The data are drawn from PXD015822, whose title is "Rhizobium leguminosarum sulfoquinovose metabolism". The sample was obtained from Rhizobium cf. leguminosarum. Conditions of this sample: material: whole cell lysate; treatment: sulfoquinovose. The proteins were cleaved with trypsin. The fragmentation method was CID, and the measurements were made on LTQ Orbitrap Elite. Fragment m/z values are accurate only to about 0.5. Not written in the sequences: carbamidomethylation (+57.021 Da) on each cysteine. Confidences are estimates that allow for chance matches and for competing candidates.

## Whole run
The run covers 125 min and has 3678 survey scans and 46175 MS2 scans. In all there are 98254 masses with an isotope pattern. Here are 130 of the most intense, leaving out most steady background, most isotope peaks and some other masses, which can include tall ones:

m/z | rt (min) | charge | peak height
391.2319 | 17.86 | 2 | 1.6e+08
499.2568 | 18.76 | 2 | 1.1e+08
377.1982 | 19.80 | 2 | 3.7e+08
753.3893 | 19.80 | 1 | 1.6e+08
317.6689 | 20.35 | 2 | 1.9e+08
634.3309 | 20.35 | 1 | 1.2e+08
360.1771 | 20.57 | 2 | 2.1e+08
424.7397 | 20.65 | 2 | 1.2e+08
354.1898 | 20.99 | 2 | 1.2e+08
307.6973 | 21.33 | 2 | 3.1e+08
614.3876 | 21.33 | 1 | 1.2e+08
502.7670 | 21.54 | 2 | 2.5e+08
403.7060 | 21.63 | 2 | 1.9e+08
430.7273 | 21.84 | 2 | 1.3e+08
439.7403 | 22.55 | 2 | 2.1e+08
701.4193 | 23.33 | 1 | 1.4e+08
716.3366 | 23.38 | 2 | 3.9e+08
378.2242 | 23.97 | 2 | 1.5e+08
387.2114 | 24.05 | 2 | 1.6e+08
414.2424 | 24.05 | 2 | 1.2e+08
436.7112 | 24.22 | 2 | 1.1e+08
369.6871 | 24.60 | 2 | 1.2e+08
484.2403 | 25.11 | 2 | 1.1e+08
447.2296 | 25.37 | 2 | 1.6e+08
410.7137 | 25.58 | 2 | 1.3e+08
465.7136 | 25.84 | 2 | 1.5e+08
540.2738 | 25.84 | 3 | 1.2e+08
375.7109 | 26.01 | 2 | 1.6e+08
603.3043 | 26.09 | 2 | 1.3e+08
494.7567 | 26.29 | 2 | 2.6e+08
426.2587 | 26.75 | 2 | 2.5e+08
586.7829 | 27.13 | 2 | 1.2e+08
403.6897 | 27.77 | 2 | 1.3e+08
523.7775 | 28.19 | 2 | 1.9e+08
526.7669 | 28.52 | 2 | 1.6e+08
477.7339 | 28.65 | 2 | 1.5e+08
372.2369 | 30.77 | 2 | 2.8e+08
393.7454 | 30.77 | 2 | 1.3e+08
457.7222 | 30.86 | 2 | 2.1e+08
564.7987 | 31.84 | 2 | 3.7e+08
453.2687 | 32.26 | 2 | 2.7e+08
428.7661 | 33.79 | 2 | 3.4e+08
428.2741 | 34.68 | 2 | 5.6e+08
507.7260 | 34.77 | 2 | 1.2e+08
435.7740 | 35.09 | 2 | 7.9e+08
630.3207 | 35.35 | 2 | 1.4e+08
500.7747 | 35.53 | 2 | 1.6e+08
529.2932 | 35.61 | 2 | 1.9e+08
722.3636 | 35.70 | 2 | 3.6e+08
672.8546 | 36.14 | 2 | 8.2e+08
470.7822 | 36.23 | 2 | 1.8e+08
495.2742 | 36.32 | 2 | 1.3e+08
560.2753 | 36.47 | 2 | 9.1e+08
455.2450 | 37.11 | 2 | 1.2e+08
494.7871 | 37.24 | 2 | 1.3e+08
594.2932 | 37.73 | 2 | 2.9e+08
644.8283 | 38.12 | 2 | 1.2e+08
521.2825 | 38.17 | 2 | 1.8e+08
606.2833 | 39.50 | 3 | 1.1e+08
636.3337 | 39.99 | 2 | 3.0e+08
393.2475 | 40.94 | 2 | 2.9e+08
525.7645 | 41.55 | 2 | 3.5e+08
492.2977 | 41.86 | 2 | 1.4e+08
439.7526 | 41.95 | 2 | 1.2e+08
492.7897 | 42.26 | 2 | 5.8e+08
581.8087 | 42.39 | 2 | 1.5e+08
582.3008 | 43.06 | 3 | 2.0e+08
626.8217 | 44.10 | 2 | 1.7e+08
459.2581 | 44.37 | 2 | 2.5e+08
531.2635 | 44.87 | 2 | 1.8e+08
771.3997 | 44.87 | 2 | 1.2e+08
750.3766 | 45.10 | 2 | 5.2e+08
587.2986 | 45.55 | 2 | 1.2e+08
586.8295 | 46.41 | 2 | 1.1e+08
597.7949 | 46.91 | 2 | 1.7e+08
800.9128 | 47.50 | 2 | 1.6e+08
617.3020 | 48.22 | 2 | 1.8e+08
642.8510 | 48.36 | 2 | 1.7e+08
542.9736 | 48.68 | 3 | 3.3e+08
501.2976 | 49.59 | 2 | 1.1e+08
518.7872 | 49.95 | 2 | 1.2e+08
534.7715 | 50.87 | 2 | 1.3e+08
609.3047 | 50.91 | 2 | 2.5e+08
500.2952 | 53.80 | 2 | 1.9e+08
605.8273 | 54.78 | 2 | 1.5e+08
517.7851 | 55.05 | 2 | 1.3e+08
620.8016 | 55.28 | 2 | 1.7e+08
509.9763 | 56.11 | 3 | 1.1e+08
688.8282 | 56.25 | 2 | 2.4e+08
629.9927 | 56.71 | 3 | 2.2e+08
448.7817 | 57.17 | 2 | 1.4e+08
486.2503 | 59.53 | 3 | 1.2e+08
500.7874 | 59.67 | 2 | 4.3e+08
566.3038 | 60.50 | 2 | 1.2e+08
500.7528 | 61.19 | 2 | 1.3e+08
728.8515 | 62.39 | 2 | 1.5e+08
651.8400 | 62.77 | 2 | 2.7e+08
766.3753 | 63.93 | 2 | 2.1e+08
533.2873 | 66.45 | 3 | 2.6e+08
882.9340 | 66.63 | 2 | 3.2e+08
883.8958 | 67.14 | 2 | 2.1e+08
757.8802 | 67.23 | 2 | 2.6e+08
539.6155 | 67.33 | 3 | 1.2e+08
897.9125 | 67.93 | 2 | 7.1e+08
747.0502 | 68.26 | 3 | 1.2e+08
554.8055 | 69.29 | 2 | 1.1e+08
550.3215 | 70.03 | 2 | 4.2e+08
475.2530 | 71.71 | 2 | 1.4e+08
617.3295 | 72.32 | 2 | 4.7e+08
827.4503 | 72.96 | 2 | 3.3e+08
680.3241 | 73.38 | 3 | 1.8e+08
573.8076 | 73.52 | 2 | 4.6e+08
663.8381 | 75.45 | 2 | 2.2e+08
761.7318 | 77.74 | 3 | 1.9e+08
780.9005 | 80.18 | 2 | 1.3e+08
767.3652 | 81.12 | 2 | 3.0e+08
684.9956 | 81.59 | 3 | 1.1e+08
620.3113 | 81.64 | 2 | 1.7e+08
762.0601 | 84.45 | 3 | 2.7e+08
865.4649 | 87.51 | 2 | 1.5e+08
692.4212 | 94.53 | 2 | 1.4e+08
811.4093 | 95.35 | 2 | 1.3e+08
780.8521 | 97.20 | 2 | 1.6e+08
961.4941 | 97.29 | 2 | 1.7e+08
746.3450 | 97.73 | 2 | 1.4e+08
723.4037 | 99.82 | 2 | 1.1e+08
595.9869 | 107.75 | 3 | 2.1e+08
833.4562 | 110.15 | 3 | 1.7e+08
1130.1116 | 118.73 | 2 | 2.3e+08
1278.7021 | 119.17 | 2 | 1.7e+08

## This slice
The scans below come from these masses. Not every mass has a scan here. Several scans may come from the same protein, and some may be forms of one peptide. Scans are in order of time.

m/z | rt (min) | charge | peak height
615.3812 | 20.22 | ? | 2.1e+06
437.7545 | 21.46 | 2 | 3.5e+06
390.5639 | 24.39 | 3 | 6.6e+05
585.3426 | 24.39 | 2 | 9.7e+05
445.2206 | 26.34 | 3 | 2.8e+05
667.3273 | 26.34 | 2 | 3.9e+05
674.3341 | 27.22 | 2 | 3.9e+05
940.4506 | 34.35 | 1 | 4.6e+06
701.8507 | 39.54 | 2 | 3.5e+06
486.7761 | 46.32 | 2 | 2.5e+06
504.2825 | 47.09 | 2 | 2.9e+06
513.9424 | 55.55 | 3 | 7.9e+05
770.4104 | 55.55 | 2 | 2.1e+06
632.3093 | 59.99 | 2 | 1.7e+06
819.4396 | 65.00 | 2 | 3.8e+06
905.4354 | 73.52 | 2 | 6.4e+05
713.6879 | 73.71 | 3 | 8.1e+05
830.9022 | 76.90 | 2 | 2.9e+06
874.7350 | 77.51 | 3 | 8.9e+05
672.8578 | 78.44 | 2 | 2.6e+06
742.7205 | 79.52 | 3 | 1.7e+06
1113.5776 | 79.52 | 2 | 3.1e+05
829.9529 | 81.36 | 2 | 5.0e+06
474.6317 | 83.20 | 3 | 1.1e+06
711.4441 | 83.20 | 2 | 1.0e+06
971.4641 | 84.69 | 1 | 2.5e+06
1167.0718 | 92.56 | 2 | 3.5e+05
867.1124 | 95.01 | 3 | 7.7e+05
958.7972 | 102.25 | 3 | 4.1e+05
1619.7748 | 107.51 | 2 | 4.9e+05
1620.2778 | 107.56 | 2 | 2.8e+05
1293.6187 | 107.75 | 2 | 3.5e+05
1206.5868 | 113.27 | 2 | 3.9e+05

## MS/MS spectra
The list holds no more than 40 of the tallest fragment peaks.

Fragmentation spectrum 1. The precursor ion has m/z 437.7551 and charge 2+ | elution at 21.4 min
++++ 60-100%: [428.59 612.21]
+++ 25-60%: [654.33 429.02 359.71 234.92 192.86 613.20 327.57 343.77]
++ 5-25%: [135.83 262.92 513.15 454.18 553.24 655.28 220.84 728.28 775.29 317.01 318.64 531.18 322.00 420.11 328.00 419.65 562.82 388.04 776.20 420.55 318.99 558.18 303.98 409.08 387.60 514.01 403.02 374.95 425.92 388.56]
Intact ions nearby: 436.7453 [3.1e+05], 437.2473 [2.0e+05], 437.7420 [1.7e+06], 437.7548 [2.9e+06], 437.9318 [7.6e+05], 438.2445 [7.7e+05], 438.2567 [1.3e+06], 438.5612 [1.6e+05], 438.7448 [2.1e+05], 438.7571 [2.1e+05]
Suggested sequence: no confident match

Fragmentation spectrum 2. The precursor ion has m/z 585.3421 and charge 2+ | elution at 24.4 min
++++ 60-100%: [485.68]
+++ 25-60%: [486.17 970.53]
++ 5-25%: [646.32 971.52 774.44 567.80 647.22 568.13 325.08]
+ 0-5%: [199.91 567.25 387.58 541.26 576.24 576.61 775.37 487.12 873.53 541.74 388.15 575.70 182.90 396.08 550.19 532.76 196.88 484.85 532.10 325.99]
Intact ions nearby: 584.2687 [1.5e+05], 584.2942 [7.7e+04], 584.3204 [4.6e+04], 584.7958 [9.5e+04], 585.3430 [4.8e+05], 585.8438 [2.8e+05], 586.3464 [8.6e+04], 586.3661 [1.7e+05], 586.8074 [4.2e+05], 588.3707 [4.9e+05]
Suggested sequence: AQPVKPVFQR, 0.95
Annotation: 646.32 is y5 | 774.44 is y6 | 387.58 is y6^2 | 970.53 is y8 | 485.68 is y8^2 | 199.91 is b2 | 576.24 is precursor-H2O^2 | 647.22 is y5 M+1 | 775.37 is y6 M+1 | 971.52 is y8 M+1

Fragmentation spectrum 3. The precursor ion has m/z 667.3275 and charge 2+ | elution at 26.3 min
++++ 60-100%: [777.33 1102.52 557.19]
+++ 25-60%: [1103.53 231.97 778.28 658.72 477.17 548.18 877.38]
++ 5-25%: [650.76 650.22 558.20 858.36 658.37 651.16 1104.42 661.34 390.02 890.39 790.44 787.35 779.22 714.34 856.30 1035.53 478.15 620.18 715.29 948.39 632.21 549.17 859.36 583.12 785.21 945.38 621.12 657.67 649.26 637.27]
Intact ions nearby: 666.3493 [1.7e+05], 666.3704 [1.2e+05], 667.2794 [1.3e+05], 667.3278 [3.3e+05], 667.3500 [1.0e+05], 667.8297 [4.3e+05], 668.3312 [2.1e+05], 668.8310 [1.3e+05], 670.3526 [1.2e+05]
Suggested sequence: VRENYDLPDGR, 0.90
Annotation: 231.97 is y2 | 557.19 is y5 | 777.33 is b6 | 890.39 is b7 | 1102.52 is b9 | 658.72 is precursor-H2O^2 | 558.20 is y5 M+1 | 778.28 is b6 M+1 | 1103.53 is b9 M+1

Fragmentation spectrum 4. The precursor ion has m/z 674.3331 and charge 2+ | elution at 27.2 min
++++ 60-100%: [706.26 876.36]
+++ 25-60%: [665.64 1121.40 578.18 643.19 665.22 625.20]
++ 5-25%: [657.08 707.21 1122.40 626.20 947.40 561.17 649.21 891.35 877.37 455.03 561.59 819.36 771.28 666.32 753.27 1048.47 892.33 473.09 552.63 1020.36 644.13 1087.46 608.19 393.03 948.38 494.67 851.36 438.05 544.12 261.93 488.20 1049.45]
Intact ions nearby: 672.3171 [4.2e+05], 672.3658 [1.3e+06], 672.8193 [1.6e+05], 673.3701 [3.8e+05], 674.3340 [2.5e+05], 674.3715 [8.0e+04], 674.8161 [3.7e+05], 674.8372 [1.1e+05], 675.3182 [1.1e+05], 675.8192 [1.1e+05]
Suggested sequence: LITEGENTEVDK, 0.90
Annotation: 261.93 is y2 | 891.35 is y8 | 1020.36 is y9 | 1121.40 is y10 | 561.17 is y10^2 | 643.19 is b6 | 473.09 is y4-NH3 | 625.20 is b6-H2O | 665.64 is precursor-H2O^2 | 644.13 is b6 M+1 | 892.33 is y8 M+1 | 1122.40 is y10 M+1

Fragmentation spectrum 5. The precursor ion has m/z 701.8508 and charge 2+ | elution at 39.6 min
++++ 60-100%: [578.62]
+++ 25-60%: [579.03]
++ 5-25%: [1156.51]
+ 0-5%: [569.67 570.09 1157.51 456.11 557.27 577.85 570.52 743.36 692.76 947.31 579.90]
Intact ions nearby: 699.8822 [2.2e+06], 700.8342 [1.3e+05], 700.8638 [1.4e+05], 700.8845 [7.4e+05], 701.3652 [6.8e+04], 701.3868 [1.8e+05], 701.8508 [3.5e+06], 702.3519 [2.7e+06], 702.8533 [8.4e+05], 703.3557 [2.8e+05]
Suggested sequence: FVPDNSGETPLAR, 0.90
Annotation: 456.11 is y4 | 557.27 is y5 | 743.36 is y7 | 1156.51 is y11 | 578.62 is y11^2 | 947.31 is b9 | 1157.51 is b11 | 569.67 is y11-H2O^2

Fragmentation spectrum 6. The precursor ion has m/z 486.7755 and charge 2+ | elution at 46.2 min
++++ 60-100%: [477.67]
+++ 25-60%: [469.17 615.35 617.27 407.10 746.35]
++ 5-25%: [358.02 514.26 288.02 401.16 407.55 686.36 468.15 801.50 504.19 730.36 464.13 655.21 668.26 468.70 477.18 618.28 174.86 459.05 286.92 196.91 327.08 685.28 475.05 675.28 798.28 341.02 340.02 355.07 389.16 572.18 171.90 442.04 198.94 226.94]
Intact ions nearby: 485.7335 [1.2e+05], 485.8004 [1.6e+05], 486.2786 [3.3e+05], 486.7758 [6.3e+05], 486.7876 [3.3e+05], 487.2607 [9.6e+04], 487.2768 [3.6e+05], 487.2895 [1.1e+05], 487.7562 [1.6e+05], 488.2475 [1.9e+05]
Suggested sequence: GNDATLLLR, 0.99
Annotation: 174.86 is y1 | 288.02 is y2 | 401.16 is y3 | 514.26 is y4 | 615.35 is y5 | 686.36 is y6 | 801.50 is y7 | 171.90 is b2 | 286.92 is b3 | 358.02 is b4 | 459.05 is b5 | 572.18 is b6 | 685.28 is b7 | 798.28 is b8 | 340.02 is b4-H2O | 341.02 is b4-NH3 | 442.04 is b5-NH3 | 668.26 is b7-NH3 | 477.67 is precursor-H2O^2

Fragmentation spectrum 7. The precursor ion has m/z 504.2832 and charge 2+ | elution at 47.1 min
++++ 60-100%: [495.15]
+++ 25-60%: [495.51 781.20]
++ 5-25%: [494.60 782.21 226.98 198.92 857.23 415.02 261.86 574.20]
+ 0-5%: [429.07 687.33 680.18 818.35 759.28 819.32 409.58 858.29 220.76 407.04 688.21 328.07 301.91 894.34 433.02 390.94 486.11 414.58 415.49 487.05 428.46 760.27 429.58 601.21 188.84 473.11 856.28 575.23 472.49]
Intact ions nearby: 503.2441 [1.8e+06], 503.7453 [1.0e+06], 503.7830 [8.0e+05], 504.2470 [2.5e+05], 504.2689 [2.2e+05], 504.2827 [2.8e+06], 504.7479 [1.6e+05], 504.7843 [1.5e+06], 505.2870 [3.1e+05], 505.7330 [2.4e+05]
Suggested sequence: ILTCIPYK, 0.85
Annotation: 407.04 is y3 | 781.20 is y6 | 894.34 is y7 | 226.98 is b2 | 328.07 is b3 | 601.21 is b5 | 495.15 is precursor-H2O^2 | 782.21 is y6 M+1

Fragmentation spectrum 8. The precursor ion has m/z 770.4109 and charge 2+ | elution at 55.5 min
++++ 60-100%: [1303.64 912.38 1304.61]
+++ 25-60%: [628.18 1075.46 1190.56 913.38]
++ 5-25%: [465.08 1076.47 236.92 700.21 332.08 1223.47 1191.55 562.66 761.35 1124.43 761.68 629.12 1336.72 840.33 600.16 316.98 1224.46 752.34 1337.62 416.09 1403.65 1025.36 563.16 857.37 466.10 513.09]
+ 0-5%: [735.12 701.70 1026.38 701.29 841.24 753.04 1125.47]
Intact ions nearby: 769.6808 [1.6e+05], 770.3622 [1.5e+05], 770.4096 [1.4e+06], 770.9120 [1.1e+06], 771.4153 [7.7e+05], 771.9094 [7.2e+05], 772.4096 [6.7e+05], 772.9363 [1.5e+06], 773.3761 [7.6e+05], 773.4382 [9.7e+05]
Suggested sequence: HVLDYPDANVVIGK, 0.99
Annotation: 316.98 is y3 | 416.09 is y4 | 700.21 is y7 | 912.38 is y9 | 1075.46 is y10 | 1190.56 is y11 | 1303.64 is y12 | 701.70 is y13^2 | 236.92 is b2 | 465.08 is b4 | 628.18 is b5 | 840.33 is b7 | 1025.36 is b9 | 513.09 is b9^2 | 1124.43 is b10 | 562.66 is b10^2 | 1223.47 is b11 | 1336.72 is b12 | 332.08 is b3-H2O | 600.16 is a5 | 761.35 is precursor-H2O^2 | 466.10 is b4 M+1 | 701.29 is y7 M+1 | 841.24 is b7 M+1 | 913.38 is y9 M+1 | 1026.38 is b9 M+1 | 1076.47 is y10 M+1 | 1125.47 is b10 M+1 | 1191.55 is y11 M+1 | 1224.46 is b11 M+1 | 1304.61 is y12 M+1 | 1337.62 is b12 M+1

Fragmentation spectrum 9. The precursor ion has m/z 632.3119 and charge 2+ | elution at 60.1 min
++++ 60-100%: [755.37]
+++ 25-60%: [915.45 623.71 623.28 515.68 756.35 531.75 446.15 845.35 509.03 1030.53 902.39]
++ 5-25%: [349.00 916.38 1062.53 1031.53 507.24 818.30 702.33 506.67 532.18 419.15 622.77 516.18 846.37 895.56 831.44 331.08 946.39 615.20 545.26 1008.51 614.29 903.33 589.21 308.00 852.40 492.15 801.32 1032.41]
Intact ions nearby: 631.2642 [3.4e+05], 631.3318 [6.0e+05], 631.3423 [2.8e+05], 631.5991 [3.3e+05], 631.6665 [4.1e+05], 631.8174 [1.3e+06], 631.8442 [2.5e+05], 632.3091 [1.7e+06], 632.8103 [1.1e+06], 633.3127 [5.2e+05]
Suggested sequence: NSFCPLVDVGR, 0.95
Annotation: 446.15 is y4 | 545.26 is y5 | 755.37 is y7 | 915.45 is y8 | 1062.53 is y9 | 531.75 is y9^2 | 349.00 is b3 | 509.03 is b4 | 818.30 is b7 | 1032.41 is b9 | 492.15 is b4-NH3 | 589.21 is b5-NH3 | 801.32 is b7-NH3 | 331.08 is b3-H2O or y3 | 623.71 is precursor-H2O^2 | 756.35 is y7 M+1 | 916.38 is y8 M+1

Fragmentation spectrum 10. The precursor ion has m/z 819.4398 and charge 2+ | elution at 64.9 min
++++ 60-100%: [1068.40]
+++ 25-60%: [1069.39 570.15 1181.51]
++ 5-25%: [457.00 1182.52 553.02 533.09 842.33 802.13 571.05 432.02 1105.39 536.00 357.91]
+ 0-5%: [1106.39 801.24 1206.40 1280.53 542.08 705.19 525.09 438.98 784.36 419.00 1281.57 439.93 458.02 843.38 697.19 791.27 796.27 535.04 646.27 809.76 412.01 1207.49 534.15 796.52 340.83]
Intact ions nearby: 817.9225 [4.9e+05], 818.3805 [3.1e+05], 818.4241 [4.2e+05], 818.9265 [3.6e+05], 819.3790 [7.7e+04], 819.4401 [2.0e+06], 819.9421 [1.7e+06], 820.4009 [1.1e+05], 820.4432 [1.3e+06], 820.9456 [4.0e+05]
Suggested sequence: DNQVLPEPVITPTSK, 0.99
Annotation: 432.02 is y4 | 533.09 is y5 | 646.27 is y6 | 842.33 is y8 | 1068.40 is y10 | 1181.51 is y11 | 1280.53 is y12 | 357.91 is b3 | 457.00 is b4 | 570.15 is b5 | 796.27 is b7 | 1105.39 is b10 | 1206.40 is b11 | 438.98 is b4-H2O | 553.02 is b5-NH3 | 542.08 is a5 | 458.02 is b4 M+1 | 534.15 is y5 M+1 | 571.05 is b5 M+1 | 843.38 is y8 M+1 | 1069.39 is y10 M+1 | 1106.39 is b10 M+1 | 1182.52 is y11 M+1 | 1207.49 is b11 M+1 | 1281.57 is y12 M+1

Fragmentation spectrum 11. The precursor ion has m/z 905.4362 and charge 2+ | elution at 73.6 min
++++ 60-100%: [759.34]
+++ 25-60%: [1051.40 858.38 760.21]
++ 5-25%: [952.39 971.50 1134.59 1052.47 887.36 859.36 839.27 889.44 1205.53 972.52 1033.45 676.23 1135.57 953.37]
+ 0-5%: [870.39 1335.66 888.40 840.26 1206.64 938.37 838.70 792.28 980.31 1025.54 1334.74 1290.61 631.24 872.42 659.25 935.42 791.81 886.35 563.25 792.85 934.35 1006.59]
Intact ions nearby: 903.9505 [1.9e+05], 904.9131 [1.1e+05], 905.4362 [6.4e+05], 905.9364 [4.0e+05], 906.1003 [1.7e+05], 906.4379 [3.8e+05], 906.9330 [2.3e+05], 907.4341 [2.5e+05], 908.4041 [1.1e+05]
Suggested sequence: AFGAEEAYLVPVDESGR, 0.50; or AFGAEEAYIVPVDESGR, 0.50
Annotation (first sequence): 563.25 is y5 | 759.34 is y7 | 858.38 is y8 | 971.50 is y9 | 1134.59 is y10 | 1205.53 is y11 | 676.23 is b7 | 839.27 is b8 | 952.39 is b9 | 1051.40 is b10 | 934.35 is b9-H2O | 1033.45 is b10-H2O | 760.21 is y7 M+1 | 840.26 is b8 M+1 | 859.36 is y8 M+1 | 972.52 is y9 M+1 | 1052.47 is b10 M+1 | 1135.57 is y10 M+1 | 1206.64 is y11 M+1

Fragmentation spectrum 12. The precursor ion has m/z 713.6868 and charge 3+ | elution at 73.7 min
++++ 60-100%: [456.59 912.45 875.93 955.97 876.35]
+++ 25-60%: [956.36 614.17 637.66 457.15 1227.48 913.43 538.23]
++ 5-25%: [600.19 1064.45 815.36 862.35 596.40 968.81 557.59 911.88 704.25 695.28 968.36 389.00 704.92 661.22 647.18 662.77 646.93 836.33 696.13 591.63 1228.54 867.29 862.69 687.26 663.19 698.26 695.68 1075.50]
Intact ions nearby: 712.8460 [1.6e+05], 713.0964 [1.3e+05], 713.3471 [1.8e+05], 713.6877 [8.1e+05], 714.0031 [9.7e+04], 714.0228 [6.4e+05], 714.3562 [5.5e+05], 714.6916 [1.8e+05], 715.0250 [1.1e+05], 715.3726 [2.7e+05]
Against scan 8, the neutral mass is about 599.23 Da heavier. Shared peaks include scan 8's y9 and y10. Moved by the same mass, divided by the ion's charge: scan 8's b2 to 836.33 (b7 here), b4 to 1064.45 (b9 here), b5 to 1227.48 (b10 here), b10^2 to 862.35 (b15^2 here).
Suggested sequence: DICPNHVLDYPDANVVIGK, 0.99
Annotation: 815.36 is y8 | 912.45 is y9 | 456.59 is y9^2 | 1075.50 is y10 | 538.23 is y10^2 | 875.93 is y16^2 | 955.97 is y17^2 | 637.66 is y17^3 | 389.00 is b3 | 600.19 is b5 | 836.33 is b7 | 1064.45 is b9 | 1227.48 is b10 | 614.17 is b10^2 | 662.77 is b11^2 | 862.35 is b15^2 | 911.88 is b16^2 | 968.81 is b17^2 | 913.43 is y9 M+1 | 1228.54 is b10 M+1

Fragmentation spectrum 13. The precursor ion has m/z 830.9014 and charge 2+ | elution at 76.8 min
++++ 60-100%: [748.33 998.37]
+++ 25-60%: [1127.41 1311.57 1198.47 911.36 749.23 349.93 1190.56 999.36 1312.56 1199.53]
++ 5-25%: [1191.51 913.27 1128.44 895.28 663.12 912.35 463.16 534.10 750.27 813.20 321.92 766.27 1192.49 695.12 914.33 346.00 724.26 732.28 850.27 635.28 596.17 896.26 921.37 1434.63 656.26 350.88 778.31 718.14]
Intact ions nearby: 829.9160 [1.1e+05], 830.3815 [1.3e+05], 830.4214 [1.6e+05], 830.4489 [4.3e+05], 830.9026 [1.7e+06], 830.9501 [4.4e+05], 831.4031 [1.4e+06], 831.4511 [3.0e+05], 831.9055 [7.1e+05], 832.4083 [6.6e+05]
Suggested sequence: YWLAESYPASFAAGK, 0.99
Annotation: 346.00 is y4 | 748.33 is y8 | 911.36 is y9 | 998.37 is y10 | 1127.41 is y11 | 1198.47 is y12 | 1311.57 is y13 | 656.26 is y13^2 | 349.93 is b2 | 463.16 is b3 | 534.10 is b4 | 663.12 is b5 | 750.27 is b6 | 913.27 is b7 | 732.28 is b6-H2O | 895.28 is b7-H2O | 321.92 is a2 | 635.28 is a5 | 350.88 is b2 M+1 | 749.23 is y8 M+1 | 896.26 is b7-H2O M+1 | 912.35 is y9 M+1 | 914.33 is b7 M+1 | 999.36 is y10 M+1 | 1128.44 is y11 M+1 | 1199.53 is y12 M+1 | 1312.56 is y13 M+1

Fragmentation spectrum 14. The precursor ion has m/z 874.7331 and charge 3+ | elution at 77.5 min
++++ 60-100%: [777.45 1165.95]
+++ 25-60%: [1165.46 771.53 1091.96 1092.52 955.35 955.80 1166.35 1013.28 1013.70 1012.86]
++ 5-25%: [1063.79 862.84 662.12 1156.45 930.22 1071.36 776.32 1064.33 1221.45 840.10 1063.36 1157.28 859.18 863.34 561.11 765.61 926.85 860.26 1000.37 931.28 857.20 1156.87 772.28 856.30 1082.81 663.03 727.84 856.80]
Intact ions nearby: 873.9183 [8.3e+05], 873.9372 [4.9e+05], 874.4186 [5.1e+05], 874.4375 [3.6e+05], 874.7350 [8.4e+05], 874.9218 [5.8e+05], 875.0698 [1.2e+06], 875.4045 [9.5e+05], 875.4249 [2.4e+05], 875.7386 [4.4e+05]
Suggested sequence: YEFGTDGDGNIILADEIHTPDSSR, 0.90
Annotation: 1156.45 is y10 | 727.84 is y13^2 | 926.85 is y17^2 | 955.35 is y18^2 | 1013.28 is y19^2 | 1063.79 is y20^2 | 1091.96 is y21^2 | 1165.95 is y22^2 | 777.45 is y22^3 | 856.30 is b16^2 | 561.11 is y5 or y15^3 | 662.12 is y6 or y12-H2O^2

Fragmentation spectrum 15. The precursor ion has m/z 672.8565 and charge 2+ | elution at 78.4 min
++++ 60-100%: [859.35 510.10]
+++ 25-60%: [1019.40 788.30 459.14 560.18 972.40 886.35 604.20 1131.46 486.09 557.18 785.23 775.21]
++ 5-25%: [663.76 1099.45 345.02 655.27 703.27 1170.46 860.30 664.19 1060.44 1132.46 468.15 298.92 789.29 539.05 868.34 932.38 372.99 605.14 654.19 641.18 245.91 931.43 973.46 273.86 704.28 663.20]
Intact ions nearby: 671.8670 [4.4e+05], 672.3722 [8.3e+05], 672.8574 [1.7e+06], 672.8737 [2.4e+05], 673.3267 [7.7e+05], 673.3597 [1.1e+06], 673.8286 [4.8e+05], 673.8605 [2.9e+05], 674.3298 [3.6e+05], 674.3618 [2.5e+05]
Suggested sequence: SADVLADLTNVAR, 0.99
Annotation: 459.14 is y4 | 560.18 is y5 | 788.30 is y7 | 859.35 is y8 | 972.40 is y9 | 273.86 is b3 | 372.99 is b4 | 486.09 is b5 | 557.18 is b6 | 785.23 is b8 | 886.35 is b9 | 1099.45 is b11 | 1170.46 is b12 | 655.27 is y6-H2O | 468.15 is b5-H2O | 654.19 is b7-H2O | 868.34 is b9-H2O | 245.91 is a3 or y2 | 345.02 is y3 or a4 | 663.76 is precursor-H2O^2 | 789.29 is y7 M+1 | 860.30 is y8 M+1 | 973.46 is y9 M+1

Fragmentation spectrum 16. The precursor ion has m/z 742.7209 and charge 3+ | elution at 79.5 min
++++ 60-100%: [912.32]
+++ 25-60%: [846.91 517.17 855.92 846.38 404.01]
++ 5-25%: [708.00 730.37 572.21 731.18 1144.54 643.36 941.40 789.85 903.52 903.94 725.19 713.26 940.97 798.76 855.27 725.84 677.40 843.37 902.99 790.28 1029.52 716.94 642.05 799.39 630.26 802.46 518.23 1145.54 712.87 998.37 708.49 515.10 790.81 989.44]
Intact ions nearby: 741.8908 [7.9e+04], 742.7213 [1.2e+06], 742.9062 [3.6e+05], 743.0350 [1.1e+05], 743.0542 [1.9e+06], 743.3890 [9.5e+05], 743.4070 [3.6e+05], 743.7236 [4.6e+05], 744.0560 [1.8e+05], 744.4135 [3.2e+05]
Suggested sequence: SLEANYTHVPGIAAATILGDGR, 0.90
Annotation: 404.01 is y4 | 517.17 is y5 | 630.26 is y6 | 802.46 is y8 | 515.10 is b5 | 642.05 is b12^2 | 677.40 is b13^2 | 712.87 is b14^2 | 798.76 is b16^2 | 855.92 is b17^2 | 912.32 is b18^2 | 789.85 is b16-H2O^2 | 846.38 is b17-H2O^2 | 902.99 is b18-H2O^2 | 998.37 is b9-NH3 or b20^2 | 518.23 is y5 M+1

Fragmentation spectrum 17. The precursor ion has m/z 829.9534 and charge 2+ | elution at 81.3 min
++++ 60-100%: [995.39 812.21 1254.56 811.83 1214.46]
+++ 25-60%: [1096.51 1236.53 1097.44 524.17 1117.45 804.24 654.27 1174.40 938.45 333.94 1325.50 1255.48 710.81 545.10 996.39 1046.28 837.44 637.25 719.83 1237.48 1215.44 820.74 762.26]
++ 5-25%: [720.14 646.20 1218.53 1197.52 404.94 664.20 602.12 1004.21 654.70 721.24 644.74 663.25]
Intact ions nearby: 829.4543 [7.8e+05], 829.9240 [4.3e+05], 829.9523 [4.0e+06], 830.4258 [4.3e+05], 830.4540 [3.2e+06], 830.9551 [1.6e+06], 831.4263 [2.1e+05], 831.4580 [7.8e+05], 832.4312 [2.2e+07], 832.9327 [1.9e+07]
Suggested sequence: GYLAGTTGTSILTLYK, 0.99
Annotation: 524.17 is y4 | 637.25 is y5 | 837.44 is y7 | 938.45 is y8 | 995.39 is y9 | 1096.51 is y10 | 1197.52 is y11 | 1254.56 is y12 | 1325.50 is y13 | 663.25 is y13^2 | 719.83 is y14^2 | 333.94 is b3 | 664.20 is b7 | 721.24 is b8 | 1236.53 is b13 | 545.10 is b6-H2O | 646.20 is b7-H2O | 804.24 is b9-H2O | 1117.45 is b12-H2O | 1218.53 is b13-H2O | 820.74 is precursor-H2O^2 | 996.39 is y9 M+1 | 1097.44 is y10 M+1 | 1237.48 is b13 M+1 | 1255.48 is y12 M+1

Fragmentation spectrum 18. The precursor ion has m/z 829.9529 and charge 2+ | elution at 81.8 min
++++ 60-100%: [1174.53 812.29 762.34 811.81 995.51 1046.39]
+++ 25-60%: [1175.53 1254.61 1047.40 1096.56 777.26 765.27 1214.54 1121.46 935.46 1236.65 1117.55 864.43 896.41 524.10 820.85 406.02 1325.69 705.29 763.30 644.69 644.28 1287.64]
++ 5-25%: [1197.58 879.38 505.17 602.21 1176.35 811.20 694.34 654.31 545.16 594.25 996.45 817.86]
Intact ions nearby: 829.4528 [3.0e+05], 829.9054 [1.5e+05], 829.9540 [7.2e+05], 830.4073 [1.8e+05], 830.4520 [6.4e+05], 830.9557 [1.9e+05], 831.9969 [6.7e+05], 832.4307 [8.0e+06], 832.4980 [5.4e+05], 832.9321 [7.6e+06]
Same precursor as scan 17. Shared peaks include scan 17's b13, y4, y9, y10, y11, y12 and y13.
Suggested sequence: GYLAGTTGTSILTLYK, 0.90
Annotation: 524.10 is y4 | 995.51 is y9 | 1096.56 is y10 | 1197.58 is y11 | 1254.61 is y12 | 1325.69 is y13 | 1236.65 is b13 | 654.31 is y13-H2O^2 | 545.16 is b6-H2O | 1117.55 is b12-H2O | 820.85 is precursor-H2O^2 | 996.45 is y9 M+1

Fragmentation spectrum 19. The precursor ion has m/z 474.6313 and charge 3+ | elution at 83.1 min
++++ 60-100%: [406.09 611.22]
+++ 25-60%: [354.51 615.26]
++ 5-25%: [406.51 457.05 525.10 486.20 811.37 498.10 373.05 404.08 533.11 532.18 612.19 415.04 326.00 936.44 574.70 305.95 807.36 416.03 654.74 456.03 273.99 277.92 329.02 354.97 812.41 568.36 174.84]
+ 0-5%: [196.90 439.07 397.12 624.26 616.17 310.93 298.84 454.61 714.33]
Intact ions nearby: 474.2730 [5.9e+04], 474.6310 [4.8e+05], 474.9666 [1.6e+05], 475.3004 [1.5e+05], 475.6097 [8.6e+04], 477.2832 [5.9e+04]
Suggested sequence: RLDILPVEIVVR, 0.99
Annotation: 174.84 is y1 | 273.99 is y2 | 373.05 is y3 | 486.20 is y4 | 615.26 is y5 | 714.33 is y6 | 811.37 is y7 | 406.09 is y7^2 | 498.10 is b4 | 611.22 is b5 | 354.51 is b6^2 | 807.36 is b7 | 404.08 is b7^2 | 936.44 is b8 | 525.10 is b9^2 | 574.70 is b10^2 | 397.12 is y7-H2O^2 | 612.19 is b5 M+1 | 616.17 is y5 M+1 | 812.41 is y7 M+1

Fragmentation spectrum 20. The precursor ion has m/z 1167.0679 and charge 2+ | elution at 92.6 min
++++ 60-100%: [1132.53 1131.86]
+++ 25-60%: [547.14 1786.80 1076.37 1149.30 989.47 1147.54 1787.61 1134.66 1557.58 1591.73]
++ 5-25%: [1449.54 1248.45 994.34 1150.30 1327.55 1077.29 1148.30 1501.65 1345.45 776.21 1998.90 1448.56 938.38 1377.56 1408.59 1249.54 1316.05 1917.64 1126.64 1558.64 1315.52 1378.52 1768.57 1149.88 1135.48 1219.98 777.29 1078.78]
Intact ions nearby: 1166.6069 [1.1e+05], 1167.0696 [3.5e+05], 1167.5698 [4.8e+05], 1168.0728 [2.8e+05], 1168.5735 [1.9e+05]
Suggested sequence: AEETAAAVAAAETASNVTQMVAAR, 0.90
Annotation: 547.14 is y5 | 776.21 is y7 | 989.47 is y9 | 1076.37 is y10 | 1147.54 is y11 | 1248.45 is y12 | 1377.56 is y13 | 1448.56 is y14 | 1131.86 is y23^2 | 1557.58 is b17 | 1786.80 is b19 | 1917.64 is b20 | 1501.65 is y15-H2O | 938.38 is b11-H2O | 1998.90 is b21-H2O | 1077.29 is y10 M+1 | 1249.54 is y12 M+1 | 1378.52 is y13 M+1 | 1558.64 is b17 M+1 | 1787.61 is b19 M+1

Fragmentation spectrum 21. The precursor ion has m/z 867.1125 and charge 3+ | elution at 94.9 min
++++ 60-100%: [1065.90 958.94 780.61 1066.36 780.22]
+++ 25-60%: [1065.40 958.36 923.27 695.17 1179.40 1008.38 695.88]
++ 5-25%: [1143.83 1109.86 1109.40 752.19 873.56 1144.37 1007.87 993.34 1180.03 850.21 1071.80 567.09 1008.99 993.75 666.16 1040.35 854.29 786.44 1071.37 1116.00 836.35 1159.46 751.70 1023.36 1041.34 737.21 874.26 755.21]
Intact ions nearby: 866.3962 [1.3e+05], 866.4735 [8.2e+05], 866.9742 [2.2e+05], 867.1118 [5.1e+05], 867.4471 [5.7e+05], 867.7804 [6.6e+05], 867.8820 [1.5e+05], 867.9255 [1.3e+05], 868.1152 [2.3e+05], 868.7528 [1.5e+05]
Suggested sequence: ELAGVDVAVWGIPFDAATSNRPGTR, 0.90
Annotation: 695.17 is y13^2 | 752.19 is y14^2 | 780.61 is y15^2 | 873.56 is y16^2 | 923.27 is y17^2 | 958.94 is y18^2 | 1008.38 is y19^2 | 1065.90 is y20^2 | 1143.83 is y22^2 | 1179.40 is y23^2 | 755.21 is b8 | 854.29 is b9 | 1040.35 is b10 | 1041.34 is b10 M+1

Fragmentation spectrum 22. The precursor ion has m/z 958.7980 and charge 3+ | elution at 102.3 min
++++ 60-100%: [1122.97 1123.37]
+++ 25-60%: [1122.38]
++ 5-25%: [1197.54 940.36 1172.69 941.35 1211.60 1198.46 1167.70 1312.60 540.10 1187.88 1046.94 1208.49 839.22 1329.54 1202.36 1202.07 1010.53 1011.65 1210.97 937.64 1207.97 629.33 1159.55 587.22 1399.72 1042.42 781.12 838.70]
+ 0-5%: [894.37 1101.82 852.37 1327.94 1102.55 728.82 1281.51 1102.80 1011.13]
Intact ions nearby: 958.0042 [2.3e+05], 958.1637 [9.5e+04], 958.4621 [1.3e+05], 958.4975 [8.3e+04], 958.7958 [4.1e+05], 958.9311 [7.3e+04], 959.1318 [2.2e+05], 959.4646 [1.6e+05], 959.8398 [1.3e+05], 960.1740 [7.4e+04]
Suggested sequence: SIDHAFTATSLTSAASDPTFAGALSFMR as its M+1 isotope, 0.90
Annotation: 540.10 is y4 | 852.37 is y8 | 1197.54 is y11 | 1312.60 is y12 | 1399.72 is y13 | 1046.94 is b21^2 | 1167.70 is b24^2 | 728.82 is b15-H2O^2 | 1198.46 is y11 M+1

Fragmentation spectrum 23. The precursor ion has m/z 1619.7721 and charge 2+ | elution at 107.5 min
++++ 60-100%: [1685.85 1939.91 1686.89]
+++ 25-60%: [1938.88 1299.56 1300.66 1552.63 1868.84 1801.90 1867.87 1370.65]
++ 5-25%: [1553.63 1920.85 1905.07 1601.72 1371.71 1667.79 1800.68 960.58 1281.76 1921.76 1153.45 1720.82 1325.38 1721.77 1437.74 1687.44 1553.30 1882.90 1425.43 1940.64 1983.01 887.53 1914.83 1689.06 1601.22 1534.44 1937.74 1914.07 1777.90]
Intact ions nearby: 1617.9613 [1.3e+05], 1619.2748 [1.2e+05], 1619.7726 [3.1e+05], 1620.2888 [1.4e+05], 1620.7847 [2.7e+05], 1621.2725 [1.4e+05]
Suggested sequence: GAPAYLTFDIDCLDPAFAPGTGTPVSGGPSSAK as its M+1 isotope, 0.60
Annotation: 1299.56 is y15 | 1370.65 is y16 | 1685.85 is y19 | 1914.07 is y21 | 1437.74 is b13 | 1552.63 is b14 | 1720.82 is b16 | 1867.87 is b17 | 1938.88 is b18 | 1667.79 is y19-H2O | 1920.85 is b18-H2O | 1300.66 is y15 M+1 | 1371.71 is y16 M+1 | 1686.89 is y19 M+1 | 1721.77 is b16 M+1 | 1868.84 is b17 M+1 | 1921.76 is b18-H2O M+1 | 1939.91 is b18 M+1

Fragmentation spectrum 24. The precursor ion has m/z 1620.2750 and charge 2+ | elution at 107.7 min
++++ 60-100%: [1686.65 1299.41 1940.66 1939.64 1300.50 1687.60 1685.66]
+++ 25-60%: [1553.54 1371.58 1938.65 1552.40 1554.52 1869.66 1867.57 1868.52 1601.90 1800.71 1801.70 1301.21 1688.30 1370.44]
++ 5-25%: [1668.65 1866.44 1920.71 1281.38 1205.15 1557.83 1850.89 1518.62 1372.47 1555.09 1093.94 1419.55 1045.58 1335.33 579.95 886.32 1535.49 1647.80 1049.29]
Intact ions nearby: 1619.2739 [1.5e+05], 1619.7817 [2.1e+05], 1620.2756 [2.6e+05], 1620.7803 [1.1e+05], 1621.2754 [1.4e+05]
Suggested sequence: GAPAYLTFDIDCLDPAFAPGTGTPVSGGPSSAK as its M+2 isotope, 0.60
Annotation: 886.32 is y10 | 1299.41 is y15 | 1370.44 is y16 | 1685.66 is y19 | 1800.71 is y20 | 1555.09 is y31^2 | 1049.29 is b10 | 1552.40 is b14 | 1867.57 is b17 | 1938.65 is b18 | 1281.38 is y15-H2O | 1668.65 is y19-NH3 | 1419.55 is b13-H2O | 1535.49 is b14-NH3 | 1920.71 is b18-H2O | 1300.50 is y15 M+1 | 1801.70 is y20 M+1 | 1868.52 is b17 M+1

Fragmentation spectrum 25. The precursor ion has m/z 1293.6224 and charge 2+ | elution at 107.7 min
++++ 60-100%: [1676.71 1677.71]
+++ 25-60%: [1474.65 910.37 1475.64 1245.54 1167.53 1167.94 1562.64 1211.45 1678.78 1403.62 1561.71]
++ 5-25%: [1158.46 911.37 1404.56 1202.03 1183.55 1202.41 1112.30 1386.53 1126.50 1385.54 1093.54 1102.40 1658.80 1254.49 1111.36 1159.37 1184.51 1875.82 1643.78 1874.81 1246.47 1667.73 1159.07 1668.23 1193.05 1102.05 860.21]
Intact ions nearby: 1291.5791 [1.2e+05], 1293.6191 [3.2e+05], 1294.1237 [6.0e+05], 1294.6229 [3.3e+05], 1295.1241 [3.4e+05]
Suggested sequence: SIDHAFTATSLTSAASDPTFAGALSF, 0.90
Annotation: 910.37 is y9 | 1183.55 is y12 | 1254.49 is y13 | 1245.54 is b12 | 1403.62 is b14 | 1474.65 is b15 | 1561.71 is b16 | 1676.71 is b17 | 1874.81 is b19 | 1167.53 is b24^2 | 1126.50 is b11-H2O | 1385.54 is b14-H2O | 1658.80 is b17-H2O | 911.37 is y9 M+1 | 1184.51 is y12 M+1 | 1246.47 is b12 M+1 | 1404.56 is b14 M+1 | 1475.64 is b15 M+1 | 1562.64 is b16 M+1 | 1677.71 is b17 M+1 | 1875.82 is b19 M+1

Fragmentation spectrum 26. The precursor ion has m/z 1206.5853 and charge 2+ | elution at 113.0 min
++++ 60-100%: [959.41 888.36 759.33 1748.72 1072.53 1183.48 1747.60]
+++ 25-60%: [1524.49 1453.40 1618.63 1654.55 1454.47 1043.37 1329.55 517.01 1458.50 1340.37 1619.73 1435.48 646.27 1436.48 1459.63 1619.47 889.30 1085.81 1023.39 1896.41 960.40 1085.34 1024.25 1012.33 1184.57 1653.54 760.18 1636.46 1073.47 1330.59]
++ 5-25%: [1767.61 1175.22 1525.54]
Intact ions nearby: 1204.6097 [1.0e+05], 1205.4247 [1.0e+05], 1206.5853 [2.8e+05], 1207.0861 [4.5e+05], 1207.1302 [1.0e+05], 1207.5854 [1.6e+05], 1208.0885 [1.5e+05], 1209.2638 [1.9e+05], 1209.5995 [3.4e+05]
Suggested sequence: EIFFQECEEQLAELESGLLK, 0.99
Annotation: 646.27 is y6 | 759.33 is y7 | 888.36 is y8 | 959.41 is y9 | 1072.53 is y10 | 1329.55 is y12 | 1458.50 is y13 | 1618.63 is y14 | 1747.60 is y15 | 1012.33 is y17^2 | 1085.34 is y18^2 | 1340.37 is b10 | 1453.40 is b11 | 1524.49 is b12 | 1653.54 is b13 | 1435.48 is b11-H2O | 1636.46 is b13-NH3 | 760.18 is y7 M+1 | 889.30 is y8 M+1 | 960.40 is y9 M+1 | 1073.47 is y10 M+1 | 1330.59 is y12 M+1 | 1436.48 is b11-H2O M+1 | 1454.47 is b11 M+1 | 1459.63 is y13 M+1 | 1525.54 is b12 M+1 | 1619.47 is y14 M+1

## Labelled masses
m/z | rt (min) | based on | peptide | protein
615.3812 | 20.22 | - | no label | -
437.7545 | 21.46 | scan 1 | no label | -
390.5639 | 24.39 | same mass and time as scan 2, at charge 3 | AQPVKPVFQR | Chemotaxis protein CheA (A0A179BK30)
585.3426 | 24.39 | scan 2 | AQPVKPVFQR | Chemotaxis protein CheA (A0A179BK30)
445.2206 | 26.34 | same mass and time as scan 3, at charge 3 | VRENYDLPDGR | purC
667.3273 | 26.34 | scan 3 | VRENYDLPDGR | purC
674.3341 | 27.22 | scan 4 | LITEGENTEVDK | Chemotaxis protein CheA (A0A179BK30)
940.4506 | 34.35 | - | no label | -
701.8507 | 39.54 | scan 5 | FVPDNSGETPLAR | purC
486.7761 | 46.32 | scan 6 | GNDATLLLR | Chemotaxis protein CheA (A0A179BK30)
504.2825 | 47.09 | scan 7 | ILTCIPYK | purC
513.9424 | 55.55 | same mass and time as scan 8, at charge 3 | HVLDYPDANVVIGK | purC
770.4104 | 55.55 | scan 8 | HVLDYPDANVVIGK | purC
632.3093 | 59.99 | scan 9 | NSFCPLVDVGR | Chemotaxis protein CheA (A0A179BK30)
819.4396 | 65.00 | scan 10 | DNQVLPEPVITPTSK | a variant or close relative of purC
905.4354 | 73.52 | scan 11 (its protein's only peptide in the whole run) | AFGAEEAYLVPVDESGR (I or L uncertain) | Glyoxalase/bleomycin resistance/extradiol dioxygenase family protein (A0ABD7PXK3) (rests on one peptide)
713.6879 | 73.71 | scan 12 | DICPNHVLDYPDANVVIGK | purC
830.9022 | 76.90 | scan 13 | YWLAESYPASFAAGK | purC
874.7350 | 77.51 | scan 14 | YEFGTDGDGNIILADEIHTPDSSR | purC
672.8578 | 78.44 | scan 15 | SADVLADLTNVAR | Chemotaxis protein CheA (A0A179BK30)
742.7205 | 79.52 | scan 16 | SLEANYTHVPGIAAATILGDGR | Chemotaxis protein CheA (A0A179BK30)
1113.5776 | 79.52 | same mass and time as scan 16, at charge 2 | SLEANYTHVPGIAAATILGDGR | Chemotaxis protein CheA (A0A179BK30)
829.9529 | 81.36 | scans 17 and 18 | GYLAGTTGTSILTLYK | purC
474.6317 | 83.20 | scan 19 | RLDILPVEIVVR | purC
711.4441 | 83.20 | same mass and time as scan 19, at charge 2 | RLDILPVEIVVR | purC
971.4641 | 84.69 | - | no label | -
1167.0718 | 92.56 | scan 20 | AEETAAAVAAAETASNVTQMVAAR | Chemotaxis protein CheA (A0A179BK30)
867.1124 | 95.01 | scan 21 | ELAGVDVAVWGIPFDAATSNRPGTR | Agmatinase (A0A154IPC7)
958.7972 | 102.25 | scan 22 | SIDHAFTATSLTSAASDPTFAGALSFMR as its M+1 isotope | Agmatinase (A0A154IPC7)
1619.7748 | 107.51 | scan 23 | GAPAYLTFDIDCLDPAFAPGTGTPVSGGPSSAK as its M+1 isotope (uncertain) | Agmatinase (A0A154IPC7), if the peptide is right
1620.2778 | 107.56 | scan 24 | GAPAYLTFDIDCLDPAFAPGTGTPVSGGPSSAK as its M+2 isotope (uncertain) | Agmatinase (A0A154IPC7), if the peptide is right
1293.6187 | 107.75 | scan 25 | SIDHAFTATSLTSAASDPTFAGALSF | Agmatinase (A0A154IPC7)
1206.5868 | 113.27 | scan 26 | EIFFQECEEQLAELESGLLK | Chemotaxis protein CheA (A0A179BK30)

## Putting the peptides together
- Scans 2, 4, 6, 9, 15, 16, 20 and 26: 8 peptides of Chemotaxis protein CheA (A4U53_26340, A0A179BK30, Rhizobium leguminosarum). These scans cover residues 8-27, 92-104, 197-205, 309-332, 423-432, 450-461, 654-664 and 708-729 of its 758 residues.
- Scans 3, 5, 7, 8, 10, 12, 13, 14, 17, 18 and 19: 10 peptides of Phosphoribosylaminoimidazole-succinocarboxamide synthase (purC, A0A7K3VL64, Rhizobium leguminosarum) or of its close relatives.
- Scans 21, 22 and 25: 3 peptides of Agmatinase (A4A59_11230, A0A154IPC7, Rhizobium leguminosarum). These scans cover residues 5-32 and 38-62 of its 320 residues. Scans 23 and 24 may belong here too.